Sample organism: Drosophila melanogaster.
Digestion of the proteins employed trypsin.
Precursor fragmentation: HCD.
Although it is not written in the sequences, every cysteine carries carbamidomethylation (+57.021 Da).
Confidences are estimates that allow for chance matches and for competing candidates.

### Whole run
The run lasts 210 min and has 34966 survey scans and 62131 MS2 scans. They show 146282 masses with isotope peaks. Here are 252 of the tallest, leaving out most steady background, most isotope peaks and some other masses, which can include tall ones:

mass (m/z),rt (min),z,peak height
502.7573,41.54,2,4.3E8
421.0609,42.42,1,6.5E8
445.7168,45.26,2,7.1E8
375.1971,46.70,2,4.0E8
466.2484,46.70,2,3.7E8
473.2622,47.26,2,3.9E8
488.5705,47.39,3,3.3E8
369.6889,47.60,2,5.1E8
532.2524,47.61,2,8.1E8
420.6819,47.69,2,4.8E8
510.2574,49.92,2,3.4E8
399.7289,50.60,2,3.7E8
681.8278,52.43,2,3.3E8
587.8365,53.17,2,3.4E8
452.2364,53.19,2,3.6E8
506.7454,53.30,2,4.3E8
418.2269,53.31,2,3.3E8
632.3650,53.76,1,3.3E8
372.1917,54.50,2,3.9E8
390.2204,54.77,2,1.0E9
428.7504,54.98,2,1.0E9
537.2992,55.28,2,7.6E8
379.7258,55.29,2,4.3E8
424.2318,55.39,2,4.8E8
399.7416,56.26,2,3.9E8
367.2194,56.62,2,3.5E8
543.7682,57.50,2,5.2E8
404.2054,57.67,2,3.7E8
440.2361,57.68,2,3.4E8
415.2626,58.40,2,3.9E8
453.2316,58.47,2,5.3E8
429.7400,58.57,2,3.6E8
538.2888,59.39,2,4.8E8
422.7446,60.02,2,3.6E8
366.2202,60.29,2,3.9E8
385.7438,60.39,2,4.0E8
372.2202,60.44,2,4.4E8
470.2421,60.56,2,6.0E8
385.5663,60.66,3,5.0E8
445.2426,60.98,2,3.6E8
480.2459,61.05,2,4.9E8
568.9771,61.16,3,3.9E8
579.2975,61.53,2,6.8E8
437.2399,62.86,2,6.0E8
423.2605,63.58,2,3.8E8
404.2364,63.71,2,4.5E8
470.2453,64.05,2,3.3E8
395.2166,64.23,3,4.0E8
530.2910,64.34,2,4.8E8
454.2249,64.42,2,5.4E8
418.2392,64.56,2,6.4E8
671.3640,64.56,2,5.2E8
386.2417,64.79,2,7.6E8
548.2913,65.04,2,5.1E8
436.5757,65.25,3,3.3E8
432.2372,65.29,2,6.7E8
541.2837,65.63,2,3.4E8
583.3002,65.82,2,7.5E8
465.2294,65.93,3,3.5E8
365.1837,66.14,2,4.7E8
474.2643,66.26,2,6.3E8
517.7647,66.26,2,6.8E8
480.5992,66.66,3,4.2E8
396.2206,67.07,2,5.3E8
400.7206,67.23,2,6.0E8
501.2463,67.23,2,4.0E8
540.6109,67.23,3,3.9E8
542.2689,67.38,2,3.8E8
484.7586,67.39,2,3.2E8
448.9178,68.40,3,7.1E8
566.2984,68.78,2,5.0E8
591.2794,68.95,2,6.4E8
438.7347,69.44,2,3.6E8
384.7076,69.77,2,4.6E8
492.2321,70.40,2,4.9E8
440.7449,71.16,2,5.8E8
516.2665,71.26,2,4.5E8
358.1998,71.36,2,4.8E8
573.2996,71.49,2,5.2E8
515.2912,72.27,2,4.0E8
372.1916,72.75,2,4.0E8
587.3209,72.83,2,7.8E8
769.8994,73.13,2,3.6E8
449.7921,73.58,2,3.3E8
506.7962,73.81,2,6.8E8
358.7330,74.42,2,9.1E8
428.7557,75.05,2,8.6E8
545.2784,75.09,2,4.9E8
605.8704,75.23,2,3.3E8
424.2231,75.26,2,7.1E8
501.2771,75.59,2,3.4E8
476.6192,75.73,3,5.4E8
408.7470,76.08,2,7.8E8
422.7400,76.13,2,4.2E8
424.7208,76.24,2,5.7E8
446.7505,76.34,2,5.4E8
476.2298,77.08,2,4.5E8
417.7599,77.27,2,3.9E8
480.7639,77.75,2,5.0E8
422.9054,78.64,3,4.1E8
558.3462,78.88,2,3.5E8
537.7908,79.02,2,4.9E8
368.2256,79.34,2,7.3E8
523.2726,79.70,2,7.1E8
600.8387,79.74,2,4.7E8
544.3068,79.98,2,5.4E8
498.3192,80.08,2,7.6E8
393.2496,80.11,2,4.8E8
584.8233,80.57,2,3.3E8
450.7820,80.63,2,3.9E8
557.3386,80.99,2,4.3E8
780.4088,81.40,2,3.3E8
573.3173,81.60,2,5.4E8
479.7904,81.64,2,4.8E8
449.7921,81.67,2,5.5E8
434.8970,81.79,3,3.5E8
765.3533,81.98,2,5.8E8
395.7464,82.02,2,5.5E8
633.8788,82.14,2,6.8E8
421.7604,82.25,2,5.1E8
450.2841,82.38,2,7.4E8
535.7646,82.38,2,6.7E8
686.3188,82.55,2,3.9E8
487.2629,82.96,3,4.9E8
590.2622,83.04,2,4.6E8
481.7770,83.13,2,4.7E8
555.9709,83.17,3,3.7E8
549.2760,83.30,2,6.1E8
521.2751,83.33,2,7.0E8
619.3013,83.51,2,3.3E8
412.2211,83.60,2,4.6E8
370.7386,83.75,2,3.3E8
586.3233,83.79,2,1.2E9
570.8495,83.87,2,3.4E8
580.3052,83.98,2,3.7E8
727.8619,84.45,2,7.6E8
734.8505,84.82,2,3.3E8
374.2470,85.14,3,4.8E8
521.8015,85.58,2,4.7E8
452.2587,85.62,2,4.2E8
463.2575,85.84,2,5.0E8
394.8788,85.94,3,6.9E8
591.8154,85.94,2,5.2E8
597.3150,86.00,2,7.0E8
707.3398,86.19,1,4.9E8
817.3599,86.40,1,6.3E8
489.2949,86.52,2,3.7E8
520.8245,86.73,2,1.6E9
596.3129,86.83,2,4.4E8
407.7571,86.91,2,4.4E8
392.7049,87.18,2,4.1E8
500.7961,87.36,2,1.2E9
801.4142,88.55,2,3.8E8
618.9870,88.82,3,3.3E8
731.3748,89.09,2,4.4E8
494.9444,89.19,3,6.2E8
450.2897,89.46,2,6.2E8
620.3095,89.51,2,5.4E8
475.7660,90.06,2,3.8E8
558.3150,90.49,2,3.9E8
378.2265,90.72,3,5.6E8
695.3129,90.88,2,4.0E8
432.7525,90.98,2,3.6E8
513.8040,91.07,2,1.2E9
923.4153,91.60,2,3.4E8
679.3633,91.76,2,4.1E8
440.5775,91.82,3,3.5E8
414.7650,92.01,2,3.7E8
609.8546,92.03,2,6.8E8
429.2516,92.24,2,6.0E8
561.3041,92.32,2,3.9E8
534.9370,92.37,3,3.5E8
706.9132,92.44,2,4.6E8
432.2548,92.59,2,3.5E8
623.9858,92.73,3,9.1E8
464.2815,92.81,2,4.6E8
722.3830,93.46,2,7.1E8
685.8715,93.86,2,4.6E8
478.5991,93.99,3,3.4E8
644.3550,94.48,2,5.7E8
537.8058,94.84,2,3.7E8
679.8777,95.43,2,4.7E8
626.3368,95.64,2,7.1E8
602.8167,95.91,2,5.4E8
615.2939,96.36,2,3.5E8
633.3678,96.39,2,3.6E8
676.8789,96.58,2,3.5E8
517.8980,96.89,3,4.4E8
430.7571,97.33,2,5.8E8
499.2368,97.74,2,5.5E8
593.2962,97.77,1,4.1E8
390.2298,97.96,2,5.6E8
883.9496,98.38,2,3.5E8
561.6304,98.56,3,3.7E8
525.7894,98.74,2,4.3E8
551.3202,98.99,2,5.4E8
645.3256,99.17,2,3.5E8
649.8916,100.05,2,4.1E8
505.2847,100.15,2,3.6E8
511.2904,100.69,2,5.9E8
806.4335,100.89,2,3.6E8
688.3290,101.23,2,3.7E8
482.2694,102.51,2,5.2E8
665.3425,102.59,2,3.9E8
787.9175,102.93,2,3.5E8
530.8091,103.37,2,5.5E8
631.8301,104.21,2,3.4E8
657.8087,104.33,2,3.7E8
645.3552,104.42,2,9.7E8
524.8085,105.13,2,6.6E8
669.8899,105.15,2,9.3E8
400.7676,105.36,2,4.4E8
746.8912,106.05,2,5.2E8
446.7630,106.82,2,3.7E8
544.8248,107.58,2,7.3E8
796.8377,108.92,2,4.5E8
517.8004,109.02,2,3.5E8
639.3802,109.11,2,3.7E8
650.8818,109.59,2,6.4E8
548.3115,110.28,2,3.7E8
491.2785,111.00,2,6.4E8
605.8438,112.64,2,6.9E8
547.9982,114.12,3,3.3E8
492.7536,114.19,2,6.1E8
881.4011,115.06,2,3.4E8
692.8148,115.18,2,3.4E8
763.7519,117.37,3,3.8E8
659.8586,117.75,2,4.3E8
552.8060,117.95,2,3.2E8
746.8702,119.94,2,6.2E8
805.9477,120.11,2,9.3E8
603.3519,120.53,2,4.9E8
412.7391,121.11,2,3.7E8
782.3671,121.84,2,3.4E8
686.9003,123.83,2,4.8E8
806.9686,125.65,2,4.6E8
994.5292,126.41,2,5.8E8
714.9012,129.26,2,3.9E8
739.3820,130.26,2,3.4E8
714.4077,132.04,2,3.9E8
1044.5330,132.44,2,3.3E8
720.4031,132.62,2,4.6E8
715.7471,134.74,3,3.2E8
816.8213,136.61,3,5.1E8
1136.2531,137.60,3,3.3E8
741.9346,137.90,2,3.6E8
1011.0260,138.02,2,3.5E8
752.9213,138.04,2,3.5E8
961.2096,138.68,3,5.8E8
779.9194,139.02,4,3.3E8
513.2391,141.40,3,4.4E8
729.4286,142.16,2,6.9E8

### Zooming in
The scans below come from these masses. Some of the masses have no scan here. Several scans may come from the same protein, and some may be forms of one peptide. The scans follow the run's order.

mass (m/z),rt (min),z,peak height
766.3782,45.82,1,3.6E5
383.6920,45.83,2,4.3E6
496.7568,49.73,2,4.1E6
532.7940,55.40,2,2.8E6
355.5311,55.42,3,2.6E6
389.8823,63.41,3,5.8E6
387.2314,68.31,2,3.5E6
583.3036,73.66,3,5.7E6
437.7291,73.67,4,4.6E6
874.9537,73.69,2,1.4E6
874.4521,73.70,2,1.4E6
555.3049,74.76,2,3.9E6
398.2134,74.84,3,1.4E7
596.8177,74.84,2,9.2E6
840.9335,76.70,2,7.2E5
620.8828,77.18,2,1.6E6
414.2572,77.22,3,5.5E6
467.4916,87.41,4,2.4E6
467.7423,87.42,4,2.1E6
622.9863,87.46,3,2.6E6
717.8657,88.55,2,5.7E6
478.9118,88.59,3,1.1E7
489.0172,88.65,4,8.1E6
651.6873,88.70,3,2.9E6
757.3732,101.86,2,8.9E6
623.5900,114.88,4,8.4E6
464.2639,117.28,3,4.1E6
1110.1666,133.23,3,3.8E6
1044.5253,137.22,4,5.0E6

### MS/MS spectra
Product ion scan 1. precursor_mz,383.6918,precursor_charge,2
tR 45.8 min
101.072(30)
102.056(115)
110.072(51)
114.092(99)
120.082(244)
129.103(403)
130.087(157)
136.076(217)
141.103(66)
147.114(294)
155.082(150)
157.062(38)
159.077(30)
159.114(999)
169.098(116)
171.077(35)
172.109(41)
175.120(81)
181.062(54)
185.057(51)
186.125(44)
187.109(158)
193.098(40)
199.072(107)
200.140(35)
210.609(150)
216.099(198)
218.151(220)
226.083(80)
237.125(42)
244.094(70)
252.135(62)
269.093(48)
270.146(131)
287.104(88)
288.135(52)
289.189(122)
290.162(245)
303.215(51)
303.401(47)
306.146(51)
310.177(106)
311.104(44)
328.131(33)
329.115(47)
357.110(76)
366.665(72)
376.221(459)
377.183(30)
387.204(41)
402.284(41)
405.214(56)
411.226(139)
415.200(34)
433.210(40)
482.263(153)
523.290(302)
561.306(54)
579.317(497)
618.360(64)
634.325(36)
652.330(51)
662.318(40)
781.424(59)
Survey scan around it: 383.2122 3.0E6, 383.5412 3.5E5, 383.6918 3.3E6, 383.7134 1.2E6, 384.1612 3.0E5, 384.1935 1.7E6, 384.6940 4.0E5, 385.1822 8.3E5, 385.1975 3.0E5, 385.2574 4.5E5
Assigned peaks: 147.114 (y1); 218.151 (y2); 289.189 (y3); 376.221 (y4); 523.290 (y5); 652.330 (y6); 244.094 (b2); 129.103 (y1-H2O); 130.087 (y1-NH3); 200.140 (y2-H2O); 634.325 (y6-H2O); 226.083 (b2-H2O); 216.099 (a2); 288.135 (internal FSA-H2O); 306.146 (internal FSA); 377.183 (internal FSAA); 102.056 (E immonium); 120.082 (F immonium)
What it could be: {"NEFSAAK": "almost certain, 99%"}

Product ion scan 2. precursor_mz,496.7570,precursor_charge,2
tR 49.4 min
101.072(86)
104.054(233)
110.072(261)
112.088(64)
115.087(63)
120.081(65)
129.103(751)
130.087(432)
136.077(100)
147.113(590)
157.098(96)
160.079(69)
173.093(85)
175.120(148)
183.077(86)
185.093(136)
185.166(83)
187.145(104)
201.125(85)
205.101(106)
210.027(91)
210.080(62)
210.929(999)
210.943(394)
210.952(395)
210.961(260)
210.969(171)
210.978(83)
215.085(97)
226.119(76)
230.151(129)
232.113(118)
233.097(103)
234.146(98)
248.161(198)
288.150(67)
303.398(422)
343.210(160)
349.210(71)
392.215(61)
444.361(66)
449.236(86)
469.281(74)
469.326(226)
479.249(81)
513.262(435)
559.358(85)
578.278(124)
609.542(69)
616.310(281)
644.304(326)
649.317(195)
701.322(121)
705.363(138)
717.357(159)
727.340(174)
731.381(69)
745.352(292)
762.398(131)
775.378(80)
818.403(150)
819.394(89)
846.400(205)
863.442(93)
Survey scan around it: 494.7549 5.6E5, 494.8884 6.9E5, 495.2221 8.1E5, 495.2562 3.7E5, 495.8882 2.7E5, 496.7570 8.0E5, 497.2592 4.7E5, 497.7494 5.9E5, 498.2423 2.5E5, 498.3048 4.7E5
Assigned peaks: 147.113 (y1); 248.161 (y2); 349.210 (y3); 705.363 (y6); 288.150 (b2); 513.262 (b4); 644.304 (b5); 745.352 (b6); 846.400 (b7); 129.103 (y1-H2O); 130.087 (y1-NH3); 230.151 (y2-H2O); 232.113 (y4-NH3^2); 727.340 (b6-H2O); 616.310 (a5); 717.357 (a6); 818.403 (a7); 101.072 (Q immonium); 104.054 (M immonium); 112.088 (R-NH3 immonium)
What it could be: {"RMPQMTTK": "almost certain, 99%"}
Probably co-isolated: MTIAESSQK, 2+, precursor 497.75. Ions: 233.097 (b2); 449.236 (y4); 578.278 (y5); 649.317 (y6); 762.398 (y7)

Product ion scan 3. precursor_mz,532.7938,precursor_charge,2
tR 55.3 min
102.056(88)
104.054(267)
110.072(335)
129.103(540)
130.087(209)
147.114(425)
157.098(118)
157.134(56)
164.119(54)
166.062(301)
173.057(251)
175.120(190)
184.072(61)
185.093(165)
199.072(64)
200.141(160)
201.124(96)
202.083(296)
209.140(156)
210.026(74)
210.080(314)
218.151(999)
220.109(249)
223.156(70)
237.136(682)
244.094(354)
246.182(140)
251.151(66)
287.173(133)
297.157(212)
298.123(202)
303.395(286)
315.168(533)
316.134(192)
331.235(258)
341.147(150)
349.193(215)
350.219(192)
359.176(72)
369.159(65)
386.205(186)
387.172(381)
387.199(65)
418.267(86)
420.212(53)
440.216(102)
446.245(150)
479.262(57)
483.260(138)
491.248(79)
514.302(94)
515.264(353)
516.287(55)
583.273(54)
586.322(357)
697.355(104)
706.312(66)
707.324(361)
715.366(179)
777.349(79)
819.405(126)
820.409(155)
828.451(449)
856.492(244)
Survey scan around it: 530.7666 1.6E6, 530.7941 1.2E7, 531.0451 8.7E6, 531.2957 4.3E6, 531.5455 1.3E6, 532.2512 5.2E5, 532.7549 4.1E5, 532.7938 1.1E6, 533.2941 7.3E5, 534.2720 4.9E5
Assigned peaks: 147.114 (y1); 246.182 (y2); 586.322 (y5); 715.366 (y6); 828.451 (y7); 483.260 (y8^2); 237.136 (b2); 350.219 (b3); 479.262 (b4); 819.405 (b7); 129.103 (y1-H2O); 130.087 (y1-NH3); 697.355 (y6-H2O); 209.140 (a2); 341.147 (internal EPN); 440.216 (internal PNEV); 102.056 (E immonium); 110.072 (H immonium)
What it could be: {"VHIEPNEVK": "almost certain, 99%"}

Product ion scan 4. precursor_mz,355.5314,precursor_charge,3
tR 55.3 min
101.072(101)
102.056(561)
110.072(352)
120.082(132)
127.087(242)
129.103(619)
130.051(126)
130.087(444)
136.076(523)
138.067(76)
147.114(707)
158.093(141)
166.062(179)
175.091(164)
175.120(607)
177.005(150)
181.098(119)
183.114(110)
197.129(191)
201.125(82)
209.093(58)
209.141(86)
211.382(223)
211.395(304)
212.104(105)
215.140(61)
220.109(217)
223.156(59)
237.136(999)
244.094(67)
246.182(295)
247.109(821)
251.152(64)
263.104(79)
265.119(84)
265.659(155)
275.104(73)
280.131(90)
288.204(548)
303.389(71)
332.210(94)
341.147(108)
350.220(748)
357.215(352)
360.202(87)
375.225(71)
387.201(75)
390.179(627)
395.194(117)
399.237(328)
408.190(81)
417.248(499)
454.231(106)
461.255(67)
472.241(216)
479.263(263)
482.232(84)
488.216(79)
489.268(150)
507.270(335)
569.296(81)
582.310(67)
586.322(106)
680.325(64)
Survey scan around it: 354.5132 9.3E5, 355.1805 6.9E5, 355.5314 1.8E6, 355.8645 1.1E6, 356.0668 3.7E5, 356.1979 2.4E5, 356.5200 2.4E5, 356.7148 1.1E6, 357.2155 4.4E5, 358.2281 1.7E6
The same neutral mass as scan 3, at another charge and at about the same time. Shared peaks include scan 3's b2, b3, b4, y1, y2 and y5.
Assigned peaks: 147.114 (y1); 246.182 (y2); 375.225 (y3); 489.268 (y4); 586.322 (y5); 237.136 (b2); 350.220 (b3); 479.263 (b4); 129.103 (y1-H2O); 130.087 (y1-NH3); 357.215 (y3-H2O); 472.241 (y4-NH3); 569.296 (y5-NH3); 332.210 (b3-H2O); 461.255 (b4-H2O); 209.141 (a2); 341.147 (internal EPN); 454.231 (internal IEPN); 102.056 (E immonium); 110.072 (H immonium)
What it could be: {"VHIEPNEVK": "almost certain, 99%"}

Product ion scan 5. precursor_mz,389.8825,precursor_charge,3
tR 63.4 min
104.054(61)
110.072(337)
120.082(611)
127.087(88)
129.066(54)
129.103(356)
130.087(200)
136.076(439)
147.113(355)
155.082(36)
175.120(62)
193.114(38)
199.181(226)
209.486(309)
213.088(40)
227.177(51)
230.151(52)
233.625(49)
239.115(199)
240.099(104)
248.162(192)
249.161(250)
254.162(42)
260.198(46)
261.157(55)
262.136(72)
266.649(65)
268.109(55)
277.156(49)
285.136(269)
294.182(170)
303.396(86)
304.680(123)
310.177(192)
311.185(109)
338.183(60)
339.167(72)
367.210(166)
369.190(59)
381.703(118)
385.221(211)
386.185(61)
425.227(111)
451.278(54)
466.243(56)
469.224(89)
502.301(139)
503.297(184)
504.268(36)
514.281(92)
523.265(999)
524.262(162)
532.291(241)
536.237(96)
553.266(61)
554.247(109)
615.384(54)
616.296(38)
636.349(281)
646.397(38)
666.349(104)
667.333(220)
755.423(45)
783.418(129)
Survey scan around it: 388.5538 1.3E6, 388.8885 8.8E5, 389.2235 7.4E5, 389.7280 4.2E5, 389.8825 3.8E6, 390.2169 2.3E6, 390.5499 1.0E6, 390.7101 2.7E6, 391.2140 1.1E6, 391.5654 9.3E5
Assigned peaks: 147.113 (y1); 248.162 (y2); 385.221 (y3); 193.114 (y3^2); 532.291 (y4); 266.649 (y4^2); 155.082 (b2); 311.185 (b3); 523.265 (b5); 262.136 (b5^2); 636.349 (b6); 783.418 (b7); 129.103 (y1-H2O); 130.087 (y1-NH3); 230.151 (y2-H2O); 367.210 (y3-H2O); 514.281 (y4-H2O); 127.087 (a2); 755.423 (a7); 213.088 (internal PD); 239.115 (internal HT); 254.162 (internal PR); 285.136 (internal FH); 369.190 (internal RPD); 386.185 (internal FHT); 466.243 (internal PRPD); 110.072 (H immonium); 120.082 (F immonium)
What it could be: {"GPRPDIFHTK": "almost certain, 99%"}

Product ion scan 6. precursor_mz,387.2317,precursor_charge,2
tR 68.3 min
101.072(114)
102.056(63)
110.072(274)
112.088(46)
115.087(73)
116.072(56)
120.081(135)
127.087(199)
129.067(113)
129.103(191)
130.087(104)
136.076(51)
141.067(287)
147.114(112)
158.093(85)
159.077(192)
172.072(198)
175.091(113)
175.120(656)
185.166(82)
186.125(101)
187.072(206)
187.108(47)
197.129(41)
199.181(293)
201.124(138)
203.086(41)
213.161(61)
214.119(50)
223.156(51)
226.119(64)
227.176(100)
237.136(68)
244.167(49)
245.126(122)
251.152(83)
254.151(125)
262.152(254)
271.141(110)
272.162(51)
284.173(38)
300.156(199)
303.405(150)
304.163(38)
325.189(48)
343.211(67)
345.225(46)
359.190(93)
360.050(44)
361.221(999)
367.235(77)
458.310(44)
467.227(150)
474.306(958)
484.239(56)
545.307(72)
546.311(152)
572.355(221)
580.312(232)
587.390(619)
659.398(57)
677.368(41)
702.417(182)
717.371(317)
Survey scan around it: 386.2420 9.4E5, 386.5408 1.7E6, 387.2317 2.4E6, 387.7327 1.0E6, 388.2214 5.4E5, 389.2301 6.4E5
Assigned peaks: 175.120 (y1); 262.152 (y2); 361.221 (y3); 474.306 (y4); 587.390 (y5); 187.072 (b2); 300.156 (b3); 158.093 (y1-NH3); 245.126 (y2-NH3); 343.211 (y3-H2O); 102.056 (a1); 159.077 (a2); 272.162 (a3); 185.166 (internal LV-CO); 187.108 (internal VS); 199.181 (internal LL-CO); 213.161 (internal LV); 227.176 (internal LL); 112.088 (R-NH3 immonium)
What it could be: {"EGLLVSR": "more likely than not, 80%"}

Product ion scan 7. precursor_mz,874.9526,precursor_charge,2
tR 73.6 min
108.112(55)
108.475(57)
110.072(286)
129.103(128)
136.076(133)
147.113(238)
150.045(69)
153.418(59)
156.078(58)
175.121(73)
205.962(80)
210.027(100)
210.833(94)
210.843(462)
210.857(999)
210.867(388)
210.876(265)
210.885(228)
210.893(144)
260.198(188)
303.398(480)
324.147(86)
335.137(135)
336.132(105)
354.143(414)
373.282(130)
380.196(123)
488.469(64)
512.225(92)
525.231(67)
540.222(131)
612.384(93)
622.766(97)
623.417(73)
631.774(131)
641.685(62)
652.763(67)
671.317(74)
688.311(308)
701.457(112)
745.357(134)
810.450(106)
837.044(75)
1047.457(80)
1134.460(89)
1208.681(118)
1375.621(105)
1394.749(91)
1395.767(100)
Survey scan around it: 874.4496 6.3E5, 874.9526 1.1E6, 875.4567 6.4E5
Assigned peaks: 147.113 (y1); 260.198 (y2); 373.282 (y3); 701.457 (y6); 1208.681 (y10); 1394.749 (y11); 354.143 (b3); 540.222 (b4); 1047.457 (b8); 1134.460 (b9); 631.774 (b10^2); 1375.621 (b11); 688.311 (b11^2); 129.103 (y1-H2O); 336.132 (b3-H2O); 622.766 (b10-H2O^2); 512.225 (a4); 110.072 (H immonium)
What it could be: {"SEHWNQHQSQLIIK selected as M+1": "almost certain, 99%"}

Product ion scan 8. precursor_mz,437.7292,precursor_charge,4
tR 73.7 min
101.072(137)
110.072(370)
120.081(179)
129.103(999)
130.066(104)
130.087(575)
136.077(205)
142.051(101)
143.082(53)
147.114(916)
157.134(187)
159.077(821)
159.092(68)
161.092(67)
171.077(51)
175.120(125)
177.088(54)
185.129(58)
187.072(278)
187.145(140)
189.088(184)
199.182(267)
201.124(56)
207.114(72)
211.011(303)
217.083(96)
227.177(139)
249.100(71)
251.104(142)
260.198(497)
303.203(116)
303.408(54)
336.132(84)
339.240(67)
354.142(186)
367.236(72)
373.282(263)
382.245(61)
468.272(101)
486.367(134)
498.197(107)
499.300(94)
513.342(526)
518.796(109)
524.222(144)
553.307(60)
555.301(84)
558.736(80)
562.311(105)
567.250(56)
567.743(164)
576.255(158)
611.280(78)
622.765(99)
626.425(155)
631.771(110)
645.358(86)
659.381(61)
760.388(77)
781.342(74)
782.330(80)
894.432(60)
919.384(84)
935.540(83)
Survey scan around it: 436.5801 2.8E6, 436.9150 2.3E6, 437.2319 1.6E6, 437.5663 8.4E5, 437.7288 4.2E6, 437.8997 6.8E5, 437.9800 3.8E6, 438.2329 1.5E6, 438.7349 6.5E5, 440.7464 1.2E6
Assigned peaks: 147.114 (y1); 260.198 (y2); 373.282 (y3); 187.145 (y3^2); 486.367 (y4); 217.083 (b2); 354.142 (b3); 782.330 (b6); 919.384 (b7); 524.222 (b8^2); 567.743 (b9^2); 631.771 (b10^2); 129.103 (y1-H2O); 130.087 (y1-NH3); 336.132 (b3-H2O); 558.736 (b9-H2O^2); 622.765 (b10-H2O^2); 189.088 (a2); 101.072 (Q immonium); 110.072 (H immonium); 159.092 (W immonium)
What it could be: {"SEHWNQHQSQLIIK": "almost certain, 99%"}

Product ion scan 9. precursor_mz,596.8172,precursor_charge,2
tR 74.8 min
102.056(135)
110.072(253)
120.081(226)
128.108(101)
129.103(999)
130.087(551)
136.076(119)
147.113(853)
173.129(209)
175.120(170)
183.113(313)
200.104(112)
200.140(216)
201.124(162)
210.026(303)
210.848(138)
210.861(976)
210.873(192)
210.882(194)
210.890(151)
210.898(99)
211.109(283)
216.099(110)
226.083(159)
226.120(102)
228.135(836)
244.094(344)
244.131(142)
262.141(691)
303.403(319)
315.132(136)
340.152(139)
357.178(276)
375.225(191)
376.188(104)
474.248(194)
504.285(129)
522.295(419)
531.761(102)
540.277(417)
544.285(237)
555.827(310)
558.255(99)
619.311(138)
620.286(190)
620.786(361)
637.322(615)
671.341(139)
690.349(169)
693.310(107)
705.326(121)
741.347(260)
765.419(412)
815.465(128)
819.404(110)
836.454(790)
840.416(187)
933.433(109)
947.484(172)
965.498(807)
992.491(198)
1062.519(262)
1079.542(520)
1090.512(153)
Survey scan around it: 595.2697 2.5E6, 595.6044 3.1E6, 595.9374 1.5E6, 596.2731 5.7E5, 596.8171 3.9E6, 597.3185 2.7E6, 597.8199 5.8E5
Assigned peaks: 147.113 (y1); 262.141 (y2); 375.225 (y3); 522.295 (y4); 637.322 (y5); 765.419 (y6); 836.454 (y7); 965.498 (y8); 1079.542 (y9); 540.277 (y9^2); 228.135 (b2); 357.178 (b3); 671.341 (b6); 129.103 (y1-H2O); 130.087 (y1-NH3); 244.131 (y2-H2O); 504.285 (y4-H2O); 619.311 (y5-H2O); 947.484 (y8-H2O); 474.248 (y8-H2O^2); 1062.519 (y9-NH3); 531.761 (y9-NH3^2); 211.109 (b2-NH3); 340.152 (b3-NH3); 200.140 (a2); 216.099 (internal NE-CO); 226.083 (internal NE-H2O); 244.094 (internal NE); 315.132 (internal NEA); 376.188 (internal DFL); 102.056 (E immonium); 120.081 (F immonium)
What it could be: {"INEAKDFLDK": "almost certain, 99%"}

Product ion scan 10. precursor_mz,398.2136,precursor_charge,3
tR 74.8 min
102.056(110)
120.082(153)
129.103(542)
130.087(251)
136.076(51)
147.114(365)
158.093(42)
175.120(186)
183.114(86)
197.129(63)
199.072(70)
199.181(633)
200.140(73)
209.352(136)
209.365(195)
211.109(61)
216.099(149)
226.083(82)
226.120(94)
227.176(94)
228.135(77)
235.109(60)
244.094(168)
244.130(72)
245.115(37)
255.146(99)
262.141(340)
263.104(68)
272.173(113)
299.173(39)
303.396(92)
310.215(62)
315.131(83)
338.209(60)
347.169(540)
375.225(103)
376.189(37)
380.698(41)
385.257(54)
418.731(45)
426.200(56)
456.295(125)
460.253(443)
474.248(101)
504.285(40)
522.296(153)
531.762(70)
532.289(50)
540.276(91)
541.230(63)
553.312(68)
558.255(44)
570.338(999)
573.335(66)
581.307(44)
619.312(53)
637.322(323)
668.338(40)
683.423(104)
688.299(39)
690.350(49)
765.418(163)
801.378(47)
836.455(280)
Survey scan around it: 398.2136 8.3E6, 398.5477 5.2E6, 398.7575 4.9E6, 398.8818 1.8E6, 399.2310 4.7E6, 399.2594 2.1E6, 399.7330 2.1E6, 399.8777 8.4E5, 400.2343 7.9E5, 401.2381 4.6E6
The same neutral mass as scan 9, at another charge and at about the same time. Recurring here: scan 9's y1, y2, y3, y4, y5, y6, y7 and y9^2.
Assigned peaks: 147.114 (y1); 262.141 (y2); 375.225 (y3); 522.296 (y4); 637.322 (y5); 765.418 (y6); 836.455 (y7); 418.731 (y7^2); 540.276 (y9^2); 228.135 (b2); 129.103 (y1-H2O); 130.087 (y1-NH3); 244.130 (y2-H2O); 245.115 (y2-NH3); 504.285 (y4-H2O); 619.312 (y5-H2O); 474.248 (y8-H2O^2); 531.762 (y9-NH3^2); 211.109 (b2-NH3); 801.378 (b7-NH3); 200.140 (a2); 315.131 (internal NEA); 376.189 (internal DFL); 102.056 (E immonium); 120.082 (F immonium)
What it could be: {"INEAKDFLDK": "almost certain, 99%"}
Probably co-isolated: LINAIPR, 2+, precursor 398.76. Ions: 175.120 (y1); 227.176 (b2); 272.173 (y2); 385.257 (y3); 456.295 (y4); 570.338 (y5); 683.423 (y6)

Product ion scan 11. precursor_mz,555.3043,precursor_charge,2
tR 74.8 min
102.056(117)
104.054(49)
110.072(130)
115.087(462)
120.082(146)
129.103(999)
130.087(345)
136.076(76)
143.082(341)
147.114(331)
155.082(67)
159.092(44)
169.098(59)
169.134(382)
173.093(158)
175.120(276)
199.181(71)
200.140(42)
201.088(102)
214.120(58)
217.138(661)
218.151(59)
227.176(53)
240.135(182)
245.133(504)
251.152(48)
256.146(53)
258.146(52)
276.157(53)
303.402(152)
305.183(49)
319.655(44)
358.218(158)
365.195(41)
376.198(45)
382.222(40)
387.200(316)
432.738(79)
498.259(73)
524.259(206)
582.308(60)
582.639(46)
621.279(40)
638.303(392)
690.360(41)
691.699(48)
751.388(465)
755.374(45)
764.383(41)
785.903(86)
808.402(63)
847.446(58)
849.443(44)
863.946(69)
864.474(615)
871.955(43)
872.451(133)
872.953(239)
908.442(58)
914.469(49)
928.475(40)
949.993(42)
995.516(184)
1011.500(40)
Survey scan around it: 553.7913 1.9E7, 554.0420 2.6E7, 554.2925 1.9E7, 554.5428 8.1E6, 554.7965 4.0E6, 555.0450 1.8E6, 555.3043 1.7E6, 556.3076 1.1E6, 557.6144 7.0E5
Assigned peaks: 175.120 (y1); 387.200 (y3); 524.259 (y4); 638.303 (y5); 319.655 (y5^2); 751.388 (y6); 376.198 (y6^2); 864.474 (y7); 432.738 (y7^2); 995.516 (y8); 498.259 (y8^2); 245.133 (b2); 358.218 (b3); 621.279 (y5-NH3); 847.446 (y7-NH3); 217.138 (a2); 199.181 (internal LL-CO); 227.176 (internal LL); 365.195 (internal LNH); 104.054 (M immonium); 110.072 (H immonium)
What it could be: {"IMLLNHPDR selected as M+1": "almost certain, 99%"}

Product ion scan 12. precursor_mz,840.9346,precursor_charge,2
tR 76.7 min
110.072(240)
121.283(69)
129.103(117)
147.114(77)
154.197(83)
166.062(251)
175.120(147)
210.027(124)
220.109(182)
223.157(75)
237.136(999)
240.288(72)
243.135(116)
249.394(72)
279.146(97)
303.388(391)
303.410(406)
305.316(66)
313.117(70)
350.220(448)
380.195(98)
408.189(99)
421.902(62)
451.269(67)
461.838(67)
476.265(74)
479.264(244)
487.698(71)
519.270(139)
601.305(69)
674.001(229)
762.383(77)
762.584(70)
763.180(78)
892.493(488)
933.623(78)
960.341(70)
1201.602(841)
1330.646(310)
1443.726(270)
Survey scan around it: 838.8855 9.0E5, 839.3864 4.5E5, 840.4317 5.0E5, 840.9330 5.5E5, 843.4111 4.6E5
Assigned peaks: 175.120 (y1); 519.270 (y4); 1201.602 (y10); 601.305 (y10^2); 1330.646 (y11); 1443.726 (y12); 237.136 (b2); 350.220 (b3); 479.264 (b4); 451.269 (a4); 243.135 (internal IE); 380.195 (internal HIE); 110.072 (H immonium)
What it could be: {"VHIEPNEVKDSAWR selected as M+1": "highly likely, 90%"}

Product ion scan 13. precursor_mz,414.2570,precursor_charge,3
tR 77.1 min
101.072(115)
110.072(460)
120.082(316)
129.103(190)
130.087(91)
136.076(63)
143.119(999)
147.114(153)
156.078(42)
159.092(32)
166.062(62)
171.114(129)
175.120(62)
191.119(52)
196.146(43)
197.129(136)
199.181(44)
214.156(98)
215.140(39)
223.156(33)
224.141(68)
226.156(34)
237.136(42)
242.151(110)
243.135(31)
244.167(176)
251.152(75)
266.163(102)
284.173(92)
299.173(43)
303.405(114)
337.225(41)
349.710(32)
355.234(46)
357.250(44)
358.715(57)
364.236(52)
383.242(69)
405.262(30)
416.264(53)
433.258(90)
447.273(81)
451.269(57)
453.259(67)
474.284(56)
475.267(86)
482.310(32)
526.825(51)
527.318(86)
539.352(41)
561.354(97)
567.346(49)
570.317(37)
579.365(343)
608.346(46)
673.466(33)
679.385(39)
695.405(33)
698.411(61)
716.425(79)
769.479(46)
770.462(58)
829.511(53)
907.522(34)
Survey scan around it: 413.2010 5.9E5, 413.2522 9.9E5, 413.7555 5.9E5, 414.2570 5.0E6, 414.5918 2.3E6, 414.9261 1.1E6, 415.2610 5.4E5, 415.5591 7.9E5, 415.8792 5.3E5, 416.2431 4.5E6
Assigned peaks: 147.114 (y1); 284.173 (y2); 383.242 (y3); 482.310 (y4); 579.365 (y5); 716.425 (y6); 358.715 (y6^2); 829.511 (y7); 171.114 (b2); 299.173 (b3); 129.103 (y1-H2O); 130.087 (y1-NH3); 266.163 (y2-H2O); 527.318 (y9-NH3^2); 143.119 (a2); 197.129 (internal PV); 214.156 (internal IQ-CO); 223.156 (internal IH-CO); 237.136 (internal VH); 242.151 (internal IQ); 251.152 (internal IH); 355.234 (internal IQL); 364.236 (internal LIH); 433.258 (internal HPVV); 447.273 (internal IHPV); 101.072 (Q immonium); 110.072 (H immonium)
What it could be: {"GIQLIHPVVHK": "almost certain, 99%"}

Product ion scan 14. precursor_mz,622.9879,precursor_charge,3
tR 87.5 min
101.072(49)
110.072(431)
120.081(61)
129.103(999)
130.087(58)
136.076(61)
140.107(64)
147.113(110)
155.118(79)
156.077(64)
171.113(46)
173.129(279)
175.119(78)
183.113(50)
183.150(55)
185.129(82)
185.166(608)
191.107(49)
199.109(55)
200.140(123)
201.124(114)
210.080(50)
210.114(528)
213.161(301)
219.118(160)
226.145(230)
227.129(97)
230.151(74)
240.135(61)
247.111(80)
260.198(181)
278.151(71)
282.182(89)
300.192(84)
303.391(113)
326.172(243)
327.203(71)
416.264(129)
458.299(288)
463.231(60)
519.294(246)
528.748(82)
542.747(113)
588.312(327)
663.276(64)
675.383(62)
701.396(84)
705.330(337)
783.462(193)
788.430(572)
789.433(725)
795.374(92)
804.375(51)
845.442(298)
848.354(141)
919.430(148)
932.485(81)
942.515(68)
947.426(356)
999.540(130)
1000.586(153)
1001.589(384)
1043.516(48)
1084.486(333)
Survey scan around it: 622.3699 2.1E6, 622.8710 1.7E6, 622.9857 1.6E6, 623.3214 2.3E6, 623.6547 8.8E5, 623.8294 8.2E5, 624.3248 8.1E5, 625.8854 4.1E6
Assigned peaks: 260.198 (y2); 458.299 (y4); 783.462 (y7); 663.276 (b5); 848.354 (b7); 947.426 (b8); 1084.486 (b9); 542.747 (b9^2); 705.330 (b12^2); 804.375 (b14^2); 1001.589 (y9-H2O); 795.374 (b14-H2O^2); 919.430 (a8); 326.172 (internal PLD); 327.203 (internal PTK); 463.231 (internal HPLD); 101.072 (Q immonium); 110.072 (H immonium); 120.081 (F immonium)
What it could be: {"FERDDGQVHPLDPTKL": "highly likely, 90%"}

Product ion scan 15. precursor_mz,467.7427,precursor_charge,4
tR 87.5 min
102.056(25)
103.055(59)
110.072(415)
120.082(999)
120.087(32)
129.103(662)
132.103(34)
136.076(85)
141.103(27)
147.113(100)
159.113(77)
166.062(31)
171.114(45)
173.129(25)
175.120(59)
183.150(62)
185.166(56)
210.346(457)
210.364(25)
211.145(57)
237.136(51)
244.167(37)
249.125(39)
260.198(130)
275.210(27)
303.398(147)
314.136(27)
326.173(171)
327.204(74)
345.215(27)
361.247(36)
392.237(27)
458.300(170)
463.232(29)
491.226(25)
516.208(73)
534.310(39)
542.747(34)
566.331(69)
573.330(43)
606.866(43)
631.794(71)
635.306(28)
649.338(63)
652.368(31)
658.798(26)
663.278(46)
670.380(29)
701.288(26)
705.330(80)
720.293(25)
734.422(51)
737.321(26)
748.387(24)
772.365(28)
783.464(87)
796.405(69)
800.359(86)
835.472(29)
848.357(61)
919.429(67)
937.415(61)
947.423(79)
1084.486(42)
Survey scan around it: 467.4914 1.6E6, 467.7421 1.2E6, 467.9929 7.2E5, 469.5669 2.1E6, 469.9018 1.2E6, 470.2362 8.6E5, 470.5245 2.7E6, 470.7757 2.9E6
Assigned peaks: 132.103 (y1); 260.198 (y2); 361.247 (y3); 458.300 (y4); 573.330 (y5); 783.464 (y7); 392.237 (y7^2); 663.278 (b5); 720.293 (b6); 848.357 (b7); 947.423 (b8); 1084.486 (b9); 542.747 (b9^2); 705.330 (b12^2); 249.125 (a2); 919.429 (a8); 463.232 (precursor-NH3^4); 183.150 (internal PL-CO); 211.145 (internal PL); 237.136 (internal VH); 314.136 (internal DPT); 326.173 (internal PLD); 327.204 (internal PTK); 516.208 (internal ERDD); 652.368 (internal PLDPTK); 102.056 (E immonium); 110.072 (H immonium); 120.082 (F immonium)
What it could be: {"FERDDGQVHPLDPTKL selected as M+1": "almost certain, 98%"}

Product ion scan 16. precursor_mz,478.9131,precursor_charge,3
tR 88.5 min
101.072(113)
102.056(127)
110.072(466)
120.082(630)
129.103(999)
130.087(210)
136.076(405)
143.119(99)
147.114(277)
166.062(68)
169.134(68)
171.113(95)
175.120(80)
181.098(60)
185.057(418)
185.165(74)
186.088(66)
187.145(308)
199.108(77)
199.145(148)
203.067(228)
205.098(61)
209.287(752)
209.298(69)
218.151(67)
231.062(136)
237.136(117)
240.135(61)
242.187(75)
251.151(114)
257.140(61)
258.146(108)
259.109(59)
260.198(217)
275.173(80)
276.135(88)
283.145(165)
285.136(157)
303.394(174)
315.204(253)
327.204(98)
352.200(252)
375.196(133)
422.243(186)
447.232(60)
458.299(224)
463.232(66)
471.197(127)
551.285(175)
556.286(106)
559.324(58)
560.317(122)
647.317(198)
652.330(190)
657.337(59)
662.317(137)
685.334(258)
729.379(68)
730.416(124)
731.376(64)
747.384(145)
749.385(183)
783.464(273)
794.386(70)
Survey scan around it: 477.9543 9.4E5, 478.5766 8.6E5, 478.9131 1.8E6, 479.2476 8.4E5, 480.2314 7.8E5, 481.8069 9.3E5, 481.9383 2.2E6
Assigned peaks: 147.114 (y1); 275.173 (y2); 422.243 (y3); 551.285 (y4); 652.330 (y5); 749.385 (y6); 375.196 (y6^2); 352.200 (b3); 556.286 (b5); 685.334 (b6); 129.103 (y1-H2O); 130.087 (y1-NH3); 258.146 (y2-NH3); 731.376 (y6-H2O); 187.145 (a2); 657.337 (a6); 471.197 (internal HFGE); 101.072 (Q immonium); 102.056 (E immonium); 110.072 (H immonium); 120.082 (F immonium)
What it could be: {"TLHFGEPTEFQK selected as M+1": "highly likely, 90%"}

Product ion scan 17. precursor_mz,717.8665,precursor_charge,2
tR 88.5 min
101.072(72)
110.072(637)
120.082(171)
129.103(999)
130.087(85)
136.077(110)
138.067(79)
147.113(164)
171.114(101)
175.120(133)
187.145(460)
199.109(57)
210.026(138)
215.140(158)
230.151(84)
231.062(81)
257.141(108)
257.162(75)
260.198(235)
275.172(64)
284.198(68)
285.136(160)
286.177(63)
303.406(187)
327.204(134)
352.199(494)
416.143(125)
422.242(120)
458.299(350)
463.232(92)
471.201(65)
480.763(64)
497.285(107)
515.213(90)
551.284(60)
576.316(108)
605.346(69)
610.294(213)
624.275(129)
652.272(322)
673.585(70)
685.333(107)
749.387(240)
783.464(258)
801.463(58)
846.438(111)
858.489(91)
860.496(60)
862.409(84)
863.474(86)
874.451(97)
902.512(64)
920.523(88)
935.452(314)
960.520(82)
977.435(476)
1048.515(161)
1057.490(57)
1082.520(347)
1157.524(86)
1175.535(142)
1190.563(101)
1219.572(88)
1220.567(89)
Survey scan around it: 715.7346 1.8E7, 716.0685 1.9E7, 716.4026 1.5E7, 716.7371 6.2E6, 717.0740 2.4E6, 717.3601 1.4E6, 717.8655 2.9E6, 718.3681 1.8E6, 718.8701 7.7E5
Against scan 14, this peptide measures about 432.22 Da lighter. The peaks in common include that scan's y2, y4 and y7. Moved by the same mass: scan 14's b8 to 515.213 (b5 here), b9 to 652.272 (b6 here).
Assigned peaks: 260.198 (y2); 458.299 (y4); 783.464 (y7); 920.523 (y8); 231.062 (b2); 416.143 (b4); 515.213 (b5); 652.272 (b6); 862.409 (b8); 977.435 (b9); 1175.535 (b11); 902.512 (y8-H2O); 1157.524 (b11-H2O); 624.275 (a6); 327.204 (internal PTK); 463.232 (internal HPLD); 101.072 (Q immonium); 110.072 (H immonium)
What it could be: {"DDGQVHPLDPTKL": "almost certain, 99%"}

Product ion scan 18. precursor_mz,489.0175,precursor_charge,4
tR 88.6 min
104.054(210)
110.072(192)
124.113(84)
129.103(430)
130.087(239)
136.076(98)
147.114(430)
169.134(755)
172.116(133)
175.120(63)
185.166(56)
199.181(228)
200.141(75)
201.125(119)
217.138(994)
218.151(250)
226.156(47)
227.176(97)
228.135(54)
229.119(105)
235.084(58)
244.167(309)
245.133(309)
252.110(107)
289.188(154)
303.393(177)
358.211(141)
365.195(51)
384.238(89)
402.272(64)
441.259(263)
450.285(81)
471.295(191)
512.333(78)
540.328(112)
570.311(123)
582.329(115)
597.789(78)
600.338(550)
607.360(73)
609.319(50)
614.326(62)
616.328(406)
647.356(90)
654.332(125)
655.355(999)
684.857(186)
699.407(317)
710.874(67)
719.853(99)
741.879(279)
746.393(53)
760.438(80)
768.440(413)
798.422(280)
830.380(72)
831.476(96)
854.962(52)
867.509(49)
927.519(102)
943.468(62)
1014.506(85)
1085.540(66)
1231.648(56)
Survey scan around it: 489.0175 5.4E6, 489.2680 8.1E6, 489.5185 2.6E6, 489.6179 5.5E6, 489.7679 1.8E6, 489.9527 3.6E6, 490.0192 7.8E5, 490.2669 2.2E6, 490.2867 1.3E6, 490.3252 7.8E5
Assigned peaks: 147.114 (y1); 218.151 (y2); 289.188 (y3); 402.272 (y4); 1231.648 (y12); 616.328 (y12^2); 684.857 (y13^2); 741.879 (y14^2); 798.422 (y15^2); 854.962 (y16^2); 570.311 (y16^3); 245.133 (b2); 129.103 (y1-H2O); 130.087 (y1-NH3); 200.141 (y2-H2O); 201.125 (y2-NH3); 217.138 (a2); 199.181 (internal LL-CO); 227.176 (internal LL); 228.135 (internal LN); 252.110 (internal NH); 365.195 (internal LNH); 104.054 (M immonium); 110.072 (H immonium); 136.076 (Y immonium)
What it could be: {"IMLLNHPDRGGSPYLAAK": "almost certain, 99%"}
Probably co-isolated: RVQGVDLVEINPK, 3+, precursor 489.62. Ions: 244.167 (y2); 358.211 (y3); 384.238 (b3); 441.259 (b4); 471.295 (y4); 540.328 (b5); 600.338 (y5); 655.355 (b6); 699.407 (y6); 768.440 (b7); 867.509 (b8); 927.519 (y8)

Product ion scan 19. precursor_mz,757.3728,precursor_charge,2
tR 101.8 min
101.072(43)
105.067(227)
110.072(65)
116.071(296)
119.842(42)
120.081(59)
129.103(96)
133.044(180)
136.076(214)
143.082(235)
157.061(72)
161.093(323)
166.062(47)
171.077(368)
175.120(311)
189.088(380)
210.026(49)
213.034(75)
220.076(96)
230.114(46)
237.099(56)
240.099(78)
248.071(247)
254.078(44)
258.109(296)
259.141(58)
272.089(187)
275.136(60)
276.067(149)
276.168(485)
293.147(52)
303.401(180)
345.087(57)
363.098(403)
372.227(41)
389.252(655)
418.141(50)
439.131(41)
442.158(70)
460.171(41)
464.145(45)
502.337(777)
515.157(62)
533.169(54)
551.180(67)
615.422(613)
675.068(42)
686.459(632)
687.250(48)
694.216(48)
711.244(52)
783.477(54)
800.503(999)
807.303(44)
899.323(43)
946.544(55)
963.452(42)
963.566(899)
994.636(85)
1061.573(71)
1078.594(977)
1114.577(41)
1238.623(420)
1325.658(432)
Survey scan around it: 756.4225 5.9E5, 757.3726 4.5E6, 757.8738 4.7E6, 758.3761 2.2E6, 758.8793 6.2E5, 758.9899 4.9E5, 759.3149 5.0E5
Assigned peaks: 175.120 (y1); 276.168 (y2); 389.252 (y3); 502.337 (y4); 615.422 (y5); 686.459 (y6); 800.503 (y7); 963.566 (y8); 1078.594 (y9); 1238.623 (y10); 1325.658 (y11); 189.088 (b2); 551.180 (b5); 899.323 (b8); 259.141 (y2-NH3); 372.227 (y3-NH3); 783.477 (y7-NH3); 946.544 (y8-NH3); 1061.573 (y9-NH3); 171.077 (b2-H2O); 258.109 (b3-H2O); 418.141 (b4-H2O); 533.169 (b5-H2O); 161.093 (a2); 220.076 (internal SC-CO); 248.071 (internal SC); 276.067 (internal CD); 345.087 (internal SCD-H2O); 363.098 (internal SCD); 439.131 (internal CDY); 464.145 (internal TSCD); 133.044 (C(cam) immonium); 136.076 (Y immonium)
What it could be: {"STSCDYNALLLTR": "almost certain, 99%"}

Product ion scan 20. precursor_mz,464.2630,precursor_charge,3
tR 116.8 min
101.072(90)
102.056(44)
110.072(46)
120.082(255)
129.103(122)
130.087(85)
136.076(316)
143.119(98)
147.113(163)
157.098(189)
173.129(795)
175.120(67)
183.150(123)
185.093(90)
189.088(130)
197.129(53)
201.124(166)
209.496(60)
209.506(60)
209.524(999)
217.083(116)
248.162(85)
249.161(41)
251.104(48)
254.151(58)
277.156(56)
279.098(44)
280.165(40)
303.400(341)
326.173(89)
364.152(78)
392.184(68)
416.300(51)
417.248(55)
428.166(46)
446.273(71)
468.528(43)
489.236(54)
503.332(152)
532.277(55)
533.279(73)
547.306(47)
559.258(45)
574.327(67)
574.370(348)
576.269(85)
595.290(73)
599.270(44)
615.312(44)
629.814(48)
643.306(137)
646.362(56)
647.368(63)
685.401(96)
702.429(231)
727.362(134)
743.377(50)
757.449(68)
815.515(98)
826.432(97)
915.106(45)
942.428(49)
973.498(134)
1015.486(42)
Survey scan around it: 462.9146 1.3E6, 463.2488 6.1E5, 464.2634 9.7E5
Assigned peaks: 147.113 (y1); 416.300 (y3); 503.332 (y4); 574.370 (y5); 702.429 (y6); 815.515 (y7); 547.306 (y9^2); 185.093 (b2); 576.269 (b5); 129.103 (y1-H2O); 130.087 (y1-NH3); 685.401 (y6-NH3); 280.165 (b3-H2O); 157.098 (a2); 326.173 (internal PLD); 392.184 (internal LDY); 489.236 (internal PLDY); 101.072 (Q immonium); 136.076 (Y immonium)
What it could be: {"SPLDYLQASLRK": "almost certain, 99%"}

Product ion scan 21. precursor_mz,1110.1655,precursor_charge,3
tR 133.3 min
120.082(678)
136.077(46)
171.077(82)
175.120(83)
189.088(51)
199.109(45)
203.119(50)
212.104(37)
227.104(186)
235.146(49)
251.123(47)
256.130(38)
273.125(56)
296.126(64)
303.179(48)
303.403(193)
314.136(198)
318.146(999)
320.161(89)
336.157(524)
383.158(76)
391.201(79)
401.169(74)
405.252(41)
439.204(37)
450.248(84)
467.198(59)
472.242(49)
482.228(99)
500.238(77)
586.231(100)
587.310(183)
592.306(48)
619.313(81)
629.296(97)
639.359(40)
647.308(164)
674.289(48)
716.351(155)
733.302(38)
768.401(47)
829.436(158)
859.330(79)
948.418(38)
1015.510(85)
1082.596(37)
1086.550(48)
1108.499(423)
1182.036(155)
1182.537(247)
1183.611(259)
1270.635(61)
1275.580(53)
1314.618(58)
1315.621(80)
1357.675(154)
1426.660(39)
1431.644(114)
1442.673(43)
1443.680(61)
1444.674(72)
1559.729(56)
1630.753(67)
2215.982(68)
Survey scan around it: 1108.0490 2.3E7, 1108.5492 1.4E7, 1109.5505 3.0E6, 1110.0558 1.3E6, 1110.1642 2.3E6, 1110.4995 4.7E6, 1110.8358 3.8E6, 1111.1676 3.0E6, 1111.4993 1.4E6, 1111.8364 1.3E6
Assigned peaks: 175.120 (y1); 303.179 (y2); 450.248 (y3); 587.310 (y4); 716.351 (y5); 829.436 (y6); 1015.510 (y7); 1086.550 (y8); 1183.611 (y9); 592.306 (y9^2); 1270.635 (y10); 1357.675 (y11); 1559.729 (y13); 1630.753 (y14); 2215.982 (y20); 1108.499 (y20^2); 1182.036 (y21^2); 1431.644 (y26^2); 189.088 (b2); 336.157 (b3); 467.198 (b4); 171.077 (b2-H2O); 318.146 (b3-H2O); 948.418 (b9-H2O); 439.204 (a4); 199.109 (internal PE-CO); 212.104 (internal PGG); 227.104 (internal PE); 256.130 (internal SPA); 296.126 (internal PES-H2O); 314.136 (internal PES); 401.169 (internal PESS); 500.238 (internal PESSV); 586.231 (internal PGGVCD); 647.308 (internal PESSVF); 120.082 (F immonium); 1182.537 (y21^2 M+1)
What it could be: {"STFMPESSVFPGGVCDASDSSPAWLEHFQR": "almost certain, 99%"}

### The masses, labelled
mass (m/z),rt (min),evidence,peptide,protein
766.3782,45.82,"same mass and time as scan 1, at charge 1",NEFSAAK,GH04973p (Q9VIV6)
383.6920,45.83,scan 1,NEFSAAK,GH04973p (Q9VIV6)
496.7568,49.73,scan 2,RMPQMTTK,Tim14
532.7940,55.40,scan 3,VHIEPNEVK,GH04973p (Q9VIV6)
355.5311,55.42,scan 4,VHIEPNEVK,GH04973p (Q9VIV6)
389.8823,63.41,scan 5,GPRPDIFHTK,GH04973p (Q9VIV6)
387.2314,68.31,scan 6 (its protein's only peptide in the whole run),EGLLVSR (uncertain),"Cyp4d1, if the peptide is right (rests on one peptide)"
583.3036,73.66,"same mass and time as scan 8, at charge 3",SEHWNQHQSQLIIK,GH04973p (Q9VIV6)
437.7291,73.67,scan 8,SEHWNQHQSQLIIK,GH04973p (Q9VIV6)
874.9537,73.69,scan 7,SEHWNQHQSQLIIK selected as M+1,GH04973p (Q9VIV6)
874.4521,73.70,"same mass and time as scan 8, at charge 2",SEHWNQHQSQLIIK,GH04973p (Q9VIV6)
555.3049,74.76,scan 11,IMLLNHPDR selected as M+1,Tim14
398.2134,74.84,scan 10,INEAKDFLDK,Tim14
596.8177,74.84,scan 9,INEAKDFLDK,Tim14
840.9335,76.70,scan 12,VHIEPNEVKDSAWR selected as M+1,GH04973p (Q9VIV6)
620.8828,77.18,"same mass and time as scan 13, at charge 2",GIQLIHPVVHK,GH04973p (Q9VIV6)
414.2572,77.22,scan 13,GIQLIHPVVHK,GH04973p (Q9VIV6)
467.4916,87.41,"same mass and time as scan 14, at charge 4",FERDDGQVHPLDPTKL,GH04973p (Q9VIV6)
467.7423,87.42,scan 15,FERDDGQVHPLDPTKL selected as M+1,GH04973p (Q9VIV6)
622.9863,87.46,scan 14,FERDDGQVHPLDPTKL,GH04973p (Q9VIV6)
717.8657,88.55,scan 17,DDGQVHPLDPTKL,GH04973p (Q9VIV6)
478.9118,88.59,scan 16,TLHFGEPTEFQK selected as M+1,ApepP
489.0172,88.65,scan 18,IMLLNHPDRGGSPYLAAK,Tim14
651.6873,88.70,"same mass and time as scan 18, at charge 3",IMLLNHPDRGGSPYLAAK,Tim14
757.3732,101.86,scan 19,STSCDYNALLLTR,GH04973p (Q9VIV6)
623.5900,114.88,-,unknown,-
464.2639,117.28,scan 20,SPLDYLQASLRK,GH04973p (Q9VIV6)
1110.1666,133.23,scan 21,STFMPESSVFPGGVCDASDSSPAWLEHFQR,GH04973p (Q9VIV6)
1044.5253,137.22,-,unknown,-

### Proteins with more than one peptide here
- Scans 1, 3, 4, 5, 7, 8, 12, 13, 14, 15, 17, 19, 20 and 21: 11 peptides of GH04973p (Dmel\CG10194, Q9VIV6). These scans cover residues 25-37, 41-77, 86-95, 206-231, 266-276 and 322-351 of its 351 residues.
- Scans 2, 9, 10, 11 and 18: 4 peptides of Mitochondrial import inner membrane translocase subunit TIM14 (Tim14, Q9VTJ8). These scans cover residues 25-32 and 89-116 of its 118 residues.